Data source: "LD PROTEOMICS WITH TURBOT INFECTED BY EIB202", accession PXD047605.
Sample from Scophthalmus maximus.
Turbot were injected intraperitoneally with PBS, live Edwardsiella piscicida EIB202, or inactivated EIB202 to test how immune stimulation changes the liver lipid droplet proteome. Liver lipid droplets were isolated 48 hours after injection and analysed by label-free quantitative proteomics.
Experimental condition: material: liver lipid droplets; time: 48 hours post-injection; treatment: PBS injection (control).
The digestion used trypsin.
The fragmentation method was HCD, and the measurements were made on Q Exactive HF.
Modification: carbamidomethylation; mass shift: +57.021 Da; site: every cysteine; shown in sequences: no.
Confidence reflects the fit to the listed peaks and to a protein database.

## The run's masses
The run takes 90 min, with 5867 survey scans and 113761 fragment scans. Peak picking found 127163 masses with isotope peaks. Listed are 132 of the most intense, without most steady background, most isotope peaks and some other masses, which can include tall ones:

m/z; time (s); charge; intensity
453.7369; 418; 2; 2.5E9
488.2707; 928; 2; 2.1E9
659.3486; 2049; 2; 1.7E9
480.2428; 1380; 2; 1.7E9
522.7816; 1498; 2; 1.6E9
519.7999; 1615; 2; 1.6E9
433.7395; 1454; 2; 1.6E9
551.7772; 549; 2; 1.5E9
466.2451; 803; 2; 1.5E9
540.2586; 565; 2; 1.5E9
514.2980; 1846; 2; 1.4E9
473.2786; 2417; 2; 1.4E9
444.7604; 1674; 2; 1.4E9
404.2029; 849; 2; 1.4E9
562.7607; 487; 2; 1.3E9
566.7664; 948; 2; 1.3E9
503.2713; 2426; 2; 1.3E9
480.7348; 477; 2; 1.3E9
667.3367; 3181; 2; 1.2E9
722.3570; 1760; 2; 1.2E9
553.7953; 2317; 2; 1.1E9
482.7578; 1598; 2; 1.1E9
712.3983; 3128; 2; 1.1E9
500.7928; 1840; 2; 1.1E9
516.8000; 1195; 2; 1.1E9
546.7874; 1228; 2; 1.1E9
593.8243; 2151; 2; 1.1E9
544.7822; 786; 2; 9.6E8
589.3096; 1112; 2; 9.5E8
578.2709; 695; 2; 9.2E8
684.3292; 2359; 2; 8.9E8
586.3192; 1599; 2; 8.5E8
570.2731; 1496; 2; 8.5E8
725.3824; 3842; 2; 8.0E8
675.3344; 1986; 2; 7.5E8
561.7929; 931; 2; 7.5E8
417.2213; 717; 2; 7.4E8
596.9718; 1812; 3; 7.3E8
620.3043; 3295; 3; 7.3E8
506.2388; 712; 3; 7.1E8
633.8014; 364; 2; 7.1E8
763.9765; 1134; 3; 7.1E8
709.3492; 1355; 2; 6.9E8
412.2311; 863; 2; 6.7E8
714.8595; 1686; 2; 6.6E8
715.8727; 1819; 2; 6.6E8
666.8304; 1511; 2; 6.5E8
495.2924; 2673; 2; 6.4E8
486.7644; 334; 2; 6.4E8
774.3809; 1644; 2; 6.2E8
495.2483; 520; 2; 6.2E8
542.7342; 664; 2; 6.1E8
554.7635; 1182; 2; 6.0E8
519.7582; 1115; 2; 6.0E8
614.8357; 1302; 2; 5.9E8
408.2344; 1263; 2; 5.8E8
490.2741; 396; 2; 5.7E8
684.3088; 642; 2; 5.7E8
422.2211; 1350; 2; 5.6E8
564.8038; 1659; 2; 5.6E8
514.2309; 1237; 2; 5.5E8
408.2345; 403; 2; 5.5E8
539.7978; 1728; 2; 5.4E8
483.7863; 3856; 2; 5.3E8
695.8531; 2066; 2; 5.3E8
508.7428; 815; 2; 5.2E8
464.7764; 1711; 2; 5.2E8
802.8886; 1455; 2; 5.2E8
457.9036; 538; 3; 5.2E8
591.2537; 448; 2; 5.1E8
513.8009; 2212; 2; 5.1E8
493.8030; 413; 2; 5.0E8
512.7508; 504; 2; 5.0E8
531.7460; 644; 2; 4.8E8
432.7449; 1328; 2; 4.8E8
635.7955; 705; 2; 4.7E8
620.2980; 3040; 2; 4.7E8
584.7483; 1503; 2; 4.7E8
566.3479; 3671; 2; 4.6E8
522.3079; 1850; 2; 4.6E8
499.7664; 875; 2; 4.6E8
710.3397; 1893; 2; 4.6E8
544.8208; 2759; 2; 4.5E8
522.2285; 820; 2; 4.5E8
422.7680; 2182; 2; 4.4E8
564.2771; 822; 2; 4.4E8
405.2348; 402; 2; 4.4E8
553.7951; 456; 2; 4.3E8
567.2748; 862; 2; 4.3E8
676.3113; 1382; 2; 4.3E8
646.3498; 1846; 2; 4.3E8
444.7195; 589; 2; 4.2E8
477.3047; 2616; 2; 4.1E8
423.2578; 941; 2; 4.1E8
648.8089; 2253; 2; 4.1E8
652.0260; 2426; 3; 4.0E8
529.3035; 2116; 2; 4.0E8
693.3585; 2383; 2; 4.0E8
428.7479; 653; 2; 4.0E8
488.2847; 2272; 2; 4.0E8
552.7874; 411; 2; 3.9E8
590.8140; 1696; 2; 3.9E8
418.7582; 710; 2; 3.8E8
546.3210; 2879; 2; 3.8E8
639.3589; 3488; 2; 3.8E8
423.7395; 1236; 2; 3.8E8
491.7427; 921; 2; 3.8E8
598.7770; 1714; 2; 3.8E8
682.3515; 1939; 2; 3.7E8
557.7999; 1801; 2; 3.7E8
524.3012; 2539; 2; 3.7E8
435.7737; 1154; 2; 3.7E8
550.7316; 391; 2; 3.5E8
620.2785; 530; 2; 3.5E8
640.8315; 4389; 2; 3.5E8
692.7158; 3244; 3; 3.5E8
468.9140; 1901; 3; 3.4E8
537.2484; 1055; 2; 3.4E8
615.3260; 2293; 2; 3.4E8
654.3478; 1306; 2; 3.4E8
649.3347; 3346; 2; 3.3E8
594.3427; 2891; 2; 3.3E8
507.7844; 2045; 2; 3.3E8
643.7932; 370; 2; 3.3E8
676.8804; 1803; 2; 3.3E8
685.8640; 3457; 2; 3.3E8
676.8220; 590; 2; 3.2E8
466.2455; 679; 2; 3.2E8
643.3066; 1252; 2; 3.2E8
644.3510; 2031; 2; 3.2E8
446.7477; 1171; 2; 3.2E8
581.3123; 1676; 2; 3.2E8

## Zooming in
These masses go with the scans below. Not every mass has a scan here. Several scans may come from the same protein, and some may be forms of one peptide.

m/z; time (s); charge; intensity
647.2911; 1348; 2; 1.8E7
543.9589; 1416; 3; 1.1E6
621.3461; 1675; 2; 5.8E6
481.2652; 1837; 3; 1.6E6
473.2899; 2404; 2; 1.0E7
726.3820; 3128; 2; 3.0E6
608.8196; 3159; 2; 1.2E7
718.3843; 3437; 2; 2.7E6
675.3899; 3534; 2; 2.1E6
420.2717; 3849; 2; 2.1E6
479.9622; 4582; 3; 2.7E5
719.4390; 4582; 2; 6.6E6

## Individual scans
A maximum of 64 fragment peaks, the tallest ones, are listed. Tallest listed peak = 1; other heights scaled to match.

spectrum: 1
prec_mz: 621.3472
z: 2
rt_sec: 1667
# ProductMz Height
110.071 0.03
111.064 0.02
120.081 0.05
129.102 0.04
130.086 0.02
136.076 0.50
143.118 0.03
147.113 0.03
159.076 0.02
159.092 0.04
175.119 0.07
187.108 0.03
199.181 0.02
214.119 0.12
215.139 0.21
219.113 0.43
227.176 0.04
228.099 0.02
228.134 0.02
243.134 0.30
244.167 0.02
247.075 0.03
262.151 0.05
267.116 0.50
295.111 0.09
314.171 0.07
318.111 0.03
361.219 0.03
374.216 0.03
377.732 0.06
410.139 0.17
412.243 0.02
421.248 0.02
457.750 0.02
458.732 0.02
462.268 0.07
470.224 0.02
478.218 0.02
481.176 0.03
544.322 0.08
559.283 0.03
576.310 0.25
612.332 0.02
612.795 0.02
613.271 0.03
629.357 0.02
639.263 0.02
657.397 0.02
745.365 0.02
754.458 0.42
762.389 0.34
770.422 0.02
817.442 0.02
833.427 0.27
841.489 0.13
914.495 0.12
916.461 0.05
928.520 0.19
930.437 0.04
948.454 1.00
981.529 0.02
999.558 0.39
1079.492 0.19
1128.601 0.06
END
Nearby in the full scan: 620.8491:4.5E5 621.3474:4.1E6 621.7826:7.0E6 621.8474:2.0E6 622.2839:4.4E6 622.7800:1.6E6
Fragment ions: 175.119: y1 +R; 374.216: y3 +QA; 544.322: y5 +GL; 754.458: y7 +PL; 377.732: y7^2+; 841.489: y8 +S; 421.248: y8^2+; 928.520: y9 +S; 999.558: y10 +A; 1128.601: y11 +E; 243.134: b2 +IE; 314.171: b3 +A; 412.243: y8-18^2+; 470.224: b5-18; 215.139: a2
Likeliest peptide: IEASSPLGLQAR 0.99
Protein: Vitellogenin domain-containing protein (apoba, A0A8D3CAT6)
Another precursor seems to contribute: YMDAWNTVSR [z=2] - 262.151: y2; 295.111: b2; 361.219: y3; 410.139: b3; 462.268: y4; 481.176: b4; 576.310: y5; 762.389: y6; 833.427: y7; 948.454: y8; 1079.492: y9

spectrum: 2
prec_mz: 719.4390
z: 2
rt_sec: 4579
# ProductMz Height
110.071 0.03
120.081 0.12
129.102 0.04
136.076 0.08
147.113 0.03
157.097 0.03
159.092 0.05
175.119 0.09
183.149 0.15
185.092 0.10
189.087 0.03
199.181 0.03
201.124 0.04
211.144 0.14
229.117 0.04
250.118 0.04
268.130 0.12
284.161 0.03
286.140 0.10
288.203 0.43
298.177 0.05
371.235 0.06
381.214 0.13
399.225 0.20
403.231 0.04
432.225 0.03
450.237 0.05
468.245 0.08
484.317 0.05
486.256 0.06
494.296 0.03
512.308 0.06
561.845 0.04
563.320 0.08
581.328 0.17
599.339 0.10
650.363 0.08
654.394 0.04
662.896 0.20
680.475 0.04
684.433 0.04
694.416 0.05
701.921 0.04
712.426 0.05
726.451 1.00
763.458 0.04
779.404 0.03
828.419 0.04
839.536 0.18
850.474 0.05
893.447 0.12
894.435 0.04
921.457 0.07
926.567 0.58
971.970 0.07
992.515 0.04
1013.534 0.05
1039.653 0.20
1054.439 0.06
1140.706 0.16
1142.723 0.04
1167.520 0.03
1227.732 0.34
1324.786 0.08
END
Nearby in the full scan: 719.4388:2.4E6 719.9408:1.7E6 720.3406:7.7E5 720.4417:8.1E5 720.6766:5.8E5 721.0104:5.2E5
Fragment ions: 175.119: y1 +R; 288.203: y2 +L; 403.231: y3 +D; 726.451: y6 +PLI; 839.536: y7 +I; 926.567: y8 +S; 1039.653: y9 +L; 1140.706: y10 +T; 1227.732: y11 +S; 1324.786: y12 +P; 662.896: y12^2+; 211.144: b2 +IP; 298.177: b3 +S; 399.225: b4 +T; 512.308: b5 +L; 599.339: b6 +S; 712.426: b7 +I; 561.845: y10-18^2+; 381.214: b4-18; 494.296: b5-18; 581.328: b6-18; 694.416: b7-18; 183.149: a2; 484.317: a5; 684.433: a7; 157.097: internal PS-28; 185.092: internal PS; 189.087: internal ST; 201.124: internal LS; 229.117: internal ID; 268.130: internal PST-18; 286.140: internal PST; 486.256: internal PSTLS
Likeliest peptide: IPSTLSIPLIDLR 0.99
Protein: Vitellogenin domain-containing protein (apoba, A0A8D3CAT6)

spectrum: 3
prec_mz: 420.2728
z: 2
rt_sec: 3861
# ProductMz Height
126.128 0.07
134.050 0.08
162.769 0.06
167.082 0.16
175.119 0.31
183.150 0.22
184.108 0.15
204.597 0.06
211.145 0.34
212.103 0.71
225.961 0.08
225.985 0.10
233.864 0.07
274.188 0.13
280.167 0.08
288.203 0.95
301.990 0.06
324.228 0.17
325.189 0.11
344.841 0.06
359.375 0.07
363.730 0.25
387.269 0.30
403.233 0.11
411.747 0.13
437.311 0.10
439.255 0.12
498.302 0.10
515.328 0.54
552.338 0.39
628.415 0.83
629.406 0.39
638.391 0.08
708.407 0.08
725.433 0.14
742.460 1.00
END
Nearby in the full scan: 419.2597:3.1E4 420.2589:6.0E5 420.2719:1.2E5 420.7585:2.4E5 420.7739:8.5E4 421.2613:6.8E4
Relative to scan 2, this peptide measures about 598.33 Da lighter. The peaks in common include that scan's b2, y1, y2 and y3. Shifted by that mass, divided by the ion's charge: scan 2's y11 to 629.406 (y5 here), y12^2+ to 363.730 (y6^2+ here).
Fragment ions: 175.119: y1 +R; 288.203: y2 +L; 403.233: y3 +D; 629.406: y5 +LI; 363.730: y6^2+ +P; 211.145: b2 +IP; 324.228: b3 +L; 437.311: b4 +I; 552.338: b5 +D; 498.302: y4-18; 183.150: a2; 439.255: internal PLID
Likeliest peptide: IPLIDLR 0.90
Protein: Vitellogenin domain-containing protein (apoba, A0A8D3CAT6)

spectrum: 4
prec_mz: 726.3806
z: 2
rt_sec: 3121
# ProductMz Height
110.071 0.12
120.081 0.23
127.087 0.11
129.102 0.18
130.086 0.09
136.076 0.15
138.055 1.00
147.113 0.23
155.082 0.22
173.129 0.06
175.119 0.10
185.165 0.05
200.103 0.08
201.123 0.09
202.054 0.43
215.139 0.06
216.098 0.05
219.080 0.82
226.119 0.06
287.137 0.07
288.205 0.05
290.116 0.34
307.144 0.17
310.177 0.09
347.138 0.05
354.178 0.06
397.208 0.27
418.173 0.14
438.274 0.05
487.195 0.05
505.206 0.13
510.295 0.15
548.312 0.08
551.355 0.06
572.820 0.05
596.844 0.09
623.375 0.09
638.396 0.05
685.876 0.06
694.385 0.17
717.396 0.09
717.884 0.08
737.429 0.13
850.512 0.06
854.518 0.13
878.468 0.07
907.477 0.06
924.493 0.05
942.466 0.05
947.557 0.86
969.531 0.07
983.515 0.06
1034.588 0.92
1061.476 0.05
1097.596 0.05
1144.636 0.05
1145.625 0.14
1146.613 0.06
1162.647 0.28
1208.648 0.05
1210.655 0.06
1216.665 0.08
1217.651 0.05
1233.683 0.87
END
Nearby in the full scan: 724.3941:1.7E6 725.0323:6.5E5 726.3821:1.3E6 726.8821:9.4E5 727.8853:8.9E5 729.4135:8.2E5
Fragment ions: 147.113: y1 +K; 310.177: y2 +Y; 397.208: y3 +S; 510.295: y4 +L; 623.375: y5 +L; 850.512: y7 +LN; 947.557: y8 +P; 1034.588: y9 +S; 1162.647: y10 +Q; 1233.683: y11 +A; 219.080: b2 +AM(+15.99); 290.116: b3 +A; 418.173: b4 +Q; 505.206: b5 +S; 942.466: b9; 129.102: y1-18; 130.086: y1-17; 1144.636: y10-18; 1145.625: y10-17; 572.820: y10-18^2+; 1216.665: y11-17; 155.082: b2-64; 226.119: b3-64; 354.178: b4-64; 487.195: b5-18; 878.468: b9-64; 694.385: precursor-64^2+; 173.129: internal LS-28; 200.103: internal AQ; 201.123: internal LS; 216.098: internal QS; 287.137: internal AQS; 347.138: internal M(+15.99)AQ; 438.274: internal PLNL; 551.355: internal PLNLL; 136.076: immonium Y
Likeliest peptide: AM(+15.99)AQSPLNLLSYK 0.99
Protein: Vitellogenin domain-containing protein (apoba, A0A8D3CAT6)

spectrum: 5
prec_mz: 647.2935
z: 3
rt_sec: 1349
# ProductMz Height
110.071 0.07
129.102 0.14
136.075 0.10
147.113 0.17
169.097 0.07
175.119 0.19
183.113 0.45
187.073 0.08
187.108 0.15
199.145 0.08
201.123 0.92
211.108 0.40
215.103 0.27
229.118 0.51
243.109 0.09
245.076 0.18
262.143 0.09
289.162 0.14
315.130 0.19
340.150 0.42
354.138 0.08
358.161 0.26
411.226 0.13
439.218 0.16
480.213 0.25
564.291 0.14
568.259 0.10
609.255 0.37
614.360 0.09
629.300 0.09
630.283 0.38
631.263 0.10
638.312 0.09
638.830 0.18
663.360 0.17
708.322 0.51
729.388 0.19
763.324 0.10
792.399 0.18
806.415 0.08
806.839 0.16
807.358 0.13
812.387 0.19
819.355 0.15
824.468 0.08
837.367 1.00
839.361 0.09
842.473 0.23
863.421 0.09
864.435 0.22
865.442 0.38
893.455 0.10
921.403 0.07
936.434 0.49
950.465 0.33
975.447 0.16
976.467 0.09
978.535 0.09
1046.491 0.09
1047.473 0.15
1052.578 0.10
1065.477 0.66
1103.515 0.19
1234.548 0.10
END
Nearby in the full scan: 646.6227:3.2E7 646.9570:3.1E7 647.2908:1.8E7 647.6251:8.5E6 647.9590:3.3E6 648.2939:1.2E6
Fragment ions: 147.113: y1 +K; 812.387: y7; 975.447: y8 +Y; 1046.491: y9 +A; 1103.515: y10 +G; 1234.548: y11 +M; 763.324: y14^2+ +GSM(+15.99); 806.839: y15^2+ +S; 215.103: b2 +VD; 129.102: y1-18; 187.108: a2; 110.071: immonium H; 136.075: immonium Y
Likeliest peptide: VDLSGSM(+15.99)MGAYGDEHNIK 0.75; alternatively VDLSGSMM(+15.99)GAYGDEHNIK 0.10
The site of the modification is ambiguous.
Protein: Vitellogenin domain-containing protein (apoba, A0A8D3CAT6)
Another precursor seems to contribute: EVEVEVESMDK [z=2] - 229.118: b2; 358.161: b3; 480.213: y4; 609.255: y5; 708.322: y6; 837.367: y7; 936.434: y8; 1065.477: y9

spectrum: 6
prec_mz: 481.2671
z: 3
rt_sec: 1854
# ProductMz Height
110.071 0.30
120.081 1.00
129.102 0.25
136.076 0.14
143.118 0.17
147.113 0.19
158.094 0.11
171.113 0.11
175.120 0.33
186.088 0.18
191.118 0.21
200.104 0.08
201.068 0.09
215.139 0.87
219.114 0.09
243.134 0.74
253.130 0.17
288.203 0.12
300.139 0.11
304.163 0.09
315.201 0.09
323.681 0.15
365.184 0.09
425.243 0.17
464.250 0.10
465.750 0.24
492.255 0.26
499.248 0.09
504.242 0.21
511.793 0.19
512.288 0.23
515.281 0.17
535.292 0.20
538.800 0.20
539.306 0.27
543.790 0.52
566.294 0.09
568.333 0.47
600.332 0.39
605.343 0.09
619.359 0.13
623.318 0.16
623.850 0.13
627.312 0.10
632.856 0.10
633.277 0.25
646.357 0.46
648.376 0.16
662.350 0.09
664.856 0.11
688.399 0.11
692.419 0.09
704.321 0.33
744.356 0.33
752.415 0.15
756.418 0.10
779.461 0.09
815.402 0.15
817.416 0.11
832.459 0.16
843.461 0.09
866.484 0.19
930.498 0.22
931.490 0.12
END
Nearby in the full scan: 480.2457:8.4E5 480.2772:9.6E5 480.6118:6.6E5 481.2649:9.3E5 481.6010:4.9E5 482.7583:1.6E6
Fragment ions: 175.120: y1 +R; 288.203: y2 +L; 619.359: y5 +M(+15.99)AI; 756.418: y6 +H; 843.461: y7 +S; 930.498: y8 +S; 465.750: y8^2+; 515.281: y9^2+ +V; 543.790: y10^2+ +G; 600.332: y11^2+ +L; 664.856: y12^2+ +E; 243.134: b2 +IE; 158.094: y1-17; 692.419: y6-64; 866.484: y8-64; 511.793: y10-64^2+; 568.333: y11-64^2+; 632.856: y12-64^2+; 215.139: a2; 110.071: immonium H
Likeliest peptide: IELGVSSHM(+15.99)AILR 0.99
Protein: Vitellogenin domain-containing protein (apoba, A0A8D3CAT6)

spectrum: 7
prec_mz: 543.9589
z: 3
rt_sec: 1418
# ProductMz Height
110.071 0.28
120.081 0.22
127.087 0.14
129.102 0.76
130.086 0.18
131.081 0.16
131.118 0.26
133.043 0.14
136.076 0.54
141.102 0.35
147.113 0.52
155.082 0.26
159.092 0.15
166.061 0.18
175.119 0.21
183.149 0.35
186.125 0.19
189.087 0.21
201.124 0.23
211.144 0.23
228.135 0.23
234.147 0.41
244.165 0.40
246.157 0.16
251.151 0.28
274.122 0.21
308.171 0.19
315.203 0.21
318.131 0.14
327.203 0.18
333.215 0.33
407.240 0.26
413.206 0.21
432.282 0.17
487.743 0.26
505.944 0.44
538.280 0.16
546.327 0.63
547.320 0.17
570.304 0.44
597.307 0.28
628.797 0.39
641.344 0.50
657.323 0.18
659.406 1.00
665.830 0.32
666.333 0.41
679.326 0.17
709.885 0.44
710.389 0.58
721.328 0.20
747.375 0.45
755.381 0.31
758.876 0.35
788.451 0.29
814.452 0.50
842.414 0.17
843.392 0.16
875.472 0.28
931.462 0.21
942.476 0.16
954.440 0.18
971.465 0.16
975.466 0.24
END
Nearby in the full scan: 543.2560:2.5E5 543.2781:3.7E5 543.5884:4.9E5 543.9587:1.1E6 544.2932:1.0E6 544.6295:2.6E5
Fragment ions: 147.113: y1 +K; 234.147: y2 +S; 333.215: y3 +V; 432.282: y4 +V; 546.327: y5 +N; 659.406: y6 +L; 788.451: y7 +E; 875.472: y8 +S; 251.151: b2 +IH; 308.171: b3 +G; 407.240: b4 +V; 570.304: b5 +Y; 641.344: b6 +A; 755.381: b7 +N; 842.414: b8 +S; 971.465: b9 +E; 129.102: y1-18; 130.086: y1-17; 315.203: y3-18; 413.206: b8-17^2+; 954.440: b9-17; 538.280: precursor-17^3+; 228.135: internal LN; 327.203: internal LNV; 110.071: immonium H; 136.076: immonium Y
Likeliest peptide: IHGVYANSELNVVSK 0.99
Protein: Vitellogenin domain-containing protein (apoba, A0A8D3CAT6)

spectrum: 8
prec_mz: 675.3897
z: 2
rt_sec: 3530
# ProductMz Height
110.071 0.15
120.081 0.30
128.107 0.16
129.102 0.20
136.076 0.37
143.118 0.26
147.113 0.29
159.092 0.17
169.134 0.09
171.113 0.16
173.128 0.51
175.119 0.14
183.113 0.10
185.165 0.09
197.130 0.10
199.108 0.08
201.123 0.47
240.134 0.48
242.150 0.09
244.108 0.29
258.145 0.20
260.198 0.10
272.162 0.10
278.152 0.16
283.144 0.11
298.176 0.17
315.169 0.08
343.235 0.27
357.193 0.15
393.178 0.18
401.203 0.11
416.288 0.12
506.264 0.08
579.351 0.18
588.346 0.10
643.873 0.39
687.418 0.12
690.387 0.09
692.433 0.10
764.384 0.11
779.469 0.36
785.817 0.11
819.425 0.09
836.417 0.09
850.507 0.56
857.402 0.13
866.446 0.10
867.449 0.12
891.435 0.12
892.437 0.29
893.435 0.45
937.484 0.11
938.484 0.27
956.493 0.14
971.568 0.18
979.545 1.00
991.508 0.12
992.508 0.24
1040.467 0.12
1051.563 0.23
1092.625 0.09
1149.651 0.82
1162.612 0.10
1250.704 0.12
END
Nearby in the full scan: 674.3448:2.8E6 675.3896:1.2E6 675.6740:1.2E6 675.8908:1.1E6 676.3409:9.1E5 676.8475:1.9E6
Fragment ions: 147.113: y1 +K; 260.198: y2 +L; 416.288: y4 +GV; 579.351: y5 +Y; 692.433: y6 +L; 779.469: y7 +S; 850.507: y8 +A; 979.545: y9 +E; 1092.625: y10 +I; 1149.651: y11 +G; 1250.704: y12 +T; 201.123: b2 +VT; 258.145: b3 +G; 991.508: b10; 129.102: y1-18; 183.113: b2-18; 240.134: b3-18; 173.128: a2; 143.118: internal GI-28; 171.113: internal GI; 272.162: internal TGI; 401.203: internal TGIE; 136.076: immonium Y
Likeliest peptide: VTGIEASLYGVLK 0.99
Protein: Vitellogenin domain-containing protein (apoba, A0A8D3CAT6)
Another precursor seems to contribute: TPVIAGGIFVMDK [z=2] - 199.108: b2; 298.176: b3; 393.178: y3; 866.446: y8; 937.484: y9

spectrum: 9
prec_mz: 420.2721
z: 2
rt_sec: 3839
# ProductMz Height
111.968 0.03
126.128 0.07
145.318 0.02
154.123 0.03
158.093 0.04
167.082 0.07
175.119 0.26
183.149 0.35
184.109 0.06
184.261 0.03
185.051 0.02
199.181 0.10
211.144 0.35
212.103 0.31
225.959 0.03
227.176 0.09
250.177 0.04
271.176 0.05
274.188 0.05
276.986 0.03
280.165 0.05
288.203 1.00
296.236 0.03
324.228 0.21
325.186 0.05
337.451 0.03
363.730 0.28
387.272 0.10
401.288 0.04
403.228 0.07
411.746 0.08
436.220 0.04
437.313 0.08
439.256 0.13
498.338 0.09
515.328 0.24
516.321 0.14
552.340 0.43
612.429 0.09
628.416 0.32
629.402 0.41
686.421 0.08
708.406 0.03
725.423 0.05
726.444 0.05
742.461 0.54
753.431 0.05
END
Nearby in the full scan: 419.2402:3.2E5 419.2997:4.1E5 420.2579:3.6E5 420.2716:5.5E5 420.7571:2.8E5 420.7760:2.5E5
Same precursor as scan 3 and at about the same time. Shared peaks include that scan's b3, b4, b5, y1, y2, y3, y5 and y6^2+.
Fragment ions: 175.119: y1 +R; 288.203: y2 +L; 403.228: y3 +D; 629.402: y5 +LI; 363.730: y6^2+ +P; 211.144: b2 +IP; 324.228: b3 +L; 437.313: b4 +I; 552.340: b5 +D; 158.093: y1-17; 271.176: y2-17; 183.149: a2; 296.236: a3; 199.181: internal LI-28; 227.176: internal LI; 439.256: internal PLID
Likeliest peptide: IPLIDLR 0.85; alternatively anything else 0.15
Protein: Vitellogenin domain-containing protein (apoba, A0A8D3CAT6)

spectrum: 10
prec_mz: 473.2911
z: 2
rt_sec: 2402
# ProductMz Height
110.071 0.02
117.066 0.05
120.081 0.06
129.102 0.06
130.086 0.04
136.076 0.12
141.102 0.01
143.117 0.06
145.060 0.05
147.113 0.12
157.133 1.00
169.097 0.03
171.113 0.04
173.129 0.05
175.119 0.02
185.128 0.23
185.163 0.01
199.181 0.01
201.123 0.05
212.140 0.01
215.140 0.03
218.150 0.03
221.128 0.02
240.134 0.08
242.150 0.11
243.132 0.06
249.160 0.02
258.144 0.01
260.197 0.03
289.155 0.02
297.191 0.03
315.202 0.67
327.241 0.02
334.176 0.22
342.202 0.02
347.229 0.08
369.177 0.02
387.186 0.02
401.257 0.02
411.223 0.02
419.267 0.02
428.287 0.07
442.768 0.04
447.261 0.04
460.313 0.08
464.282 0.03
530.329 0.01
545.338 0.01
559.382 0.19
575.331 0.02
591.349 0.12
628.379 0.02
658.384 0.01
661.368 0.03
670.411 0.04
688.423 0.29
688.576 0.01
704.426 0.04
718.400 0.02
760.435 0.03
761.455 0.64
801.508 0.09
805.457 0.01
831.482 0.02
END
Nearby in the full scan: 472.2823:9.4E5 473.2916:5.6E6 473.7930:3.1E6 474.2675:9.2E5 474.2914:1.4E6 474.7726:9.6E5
Fragment ions: 147.113: y1 +K; 218.150: y2 +A; 315.202: y3 +P; 428.287: y4 +I; 591.349: y5 +Y; 761.455: y7 +GL; 185.128: b2 +AI; 242.150: b3 +G; 129.102: y1-18; 130.086: y1-17; 201.123: y2-17; 297.191: y3-18; 157.133: a2; 464.282: precursor-18^2+; 141.102: internal PA-28; 143.117: internal IG-28; 169.097: internal PA; 171.113: internal IG; 334.176: internal GLY; 447.261: internal IGLY; 136.076: immonium Y
Likeliest peptide: AIGLYIPAK 0.99
Protein: Vitellogenin domain-containing protein (apoba, A0A8D3CAT6)

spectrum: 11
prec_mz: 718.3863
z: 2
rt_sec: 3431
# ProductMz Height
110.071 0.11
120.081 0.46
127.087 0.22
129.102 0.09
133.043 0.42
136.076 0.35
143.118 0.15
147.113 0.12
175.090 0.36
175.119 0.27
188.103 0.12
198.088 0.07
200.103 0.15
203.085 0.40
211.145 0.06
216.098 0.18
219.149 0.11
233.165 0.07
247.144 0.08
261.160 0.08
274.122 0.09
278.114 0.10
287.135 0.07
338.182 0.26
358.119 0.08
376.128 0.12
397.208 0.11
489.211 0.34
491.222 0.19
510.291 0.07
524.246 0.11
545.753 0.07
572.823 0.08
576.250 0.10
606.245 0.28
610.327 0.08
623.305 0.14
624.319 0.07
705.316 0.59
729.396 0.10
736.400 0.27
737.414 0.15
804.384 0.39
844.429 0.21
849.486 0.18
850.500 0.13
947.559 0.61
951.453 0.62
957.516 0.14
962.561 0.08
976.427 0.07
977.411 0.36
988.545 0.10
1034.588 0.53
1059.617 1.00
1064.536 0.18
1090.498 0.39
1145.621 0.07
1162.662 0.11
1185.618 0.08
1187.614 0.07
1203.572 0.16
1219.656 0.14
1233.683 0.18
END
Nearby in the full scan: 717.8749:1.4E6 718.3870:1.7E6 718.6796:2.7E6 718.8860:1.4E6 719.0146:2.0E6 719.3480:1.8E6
Compared with scan 4, this peptide measures about 15.99 Da lighter. The peaks in common include scan 4's y1, y3, y4, y7, y8, y9 and y11. Shifted by that mass: that scan's b2 to 203.085, b3 to 274.122, b5 to 489.211.
Fragment ions: 147.113: y1 +K; 397.208: y3 +SY; 510.291: y4 +L; 737.414: y6 +NL; 850.500: y7 +L; 947.559: y8 +P; 1034.588: y9 +S; 1233.683: y11 +AQ; 203.085: b2 +AM; 274.122: b3 +A; 489.211: b5 +QS; 129.102: y1-18; 1145.621: y10-17; 572.823: y10-18^2+; 175.090: a2; 287.135: internal AQS; 136.076: immonium Y
Likeliest peptide: AMAQSPLNLLSYK 0.99
Protein: Vitellogenin domain-containing protein (apoba, A0A8D3CAT6)
Another precursor seems to contribute: YNPYTQSIEVLDNAQQLR [z=3] - 175.119: y1; 278.114: b2; 729.396: y6; 844.429: y7; 957.516: y8; 1185.618: y10

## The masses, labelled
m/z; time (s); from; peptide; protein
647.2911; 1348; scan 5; VDLSGSM(+15.99)MGAYGDEHNIK (site uncertain); apoba
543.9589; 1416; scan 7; IHGVYANSELNVVSK; apoba
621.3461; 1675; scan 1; IEASSPLGLQAR; apoba
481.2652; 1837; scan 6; IELGVSSHM(+15.99)AILR; apoba
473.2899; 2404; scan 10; AIGLYIPAK; apoba
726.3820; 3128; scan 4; AM(+15.99)AQSPLNLLSYK; apoba
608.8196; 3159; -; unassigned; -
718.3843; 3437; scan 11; AMAQSPLNLLSYK; apoba
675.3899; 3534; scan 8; VTGIEASLYGVLK; apoba
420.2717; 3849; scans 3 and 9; IPLIDLR; apoba
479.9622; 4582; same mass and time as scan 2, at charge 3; IPSTLSIPLIDLR; apoba
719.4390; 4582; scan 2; IPSTLSIPLIDLR; apoba

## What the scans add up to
- Scans 1, 2, 3, 4, 5, 6, 7, 8, 9, 10 and 11: 9 peptides of Vitellogenin domain-containing protein (apoba, A0A8D3CAT6). These scans cover residues 1281-1302, 1360-1372, 1424-1435, 1504-1518, 1558-1570, 1674-1686 and 1792-1809 of its 4376 residues.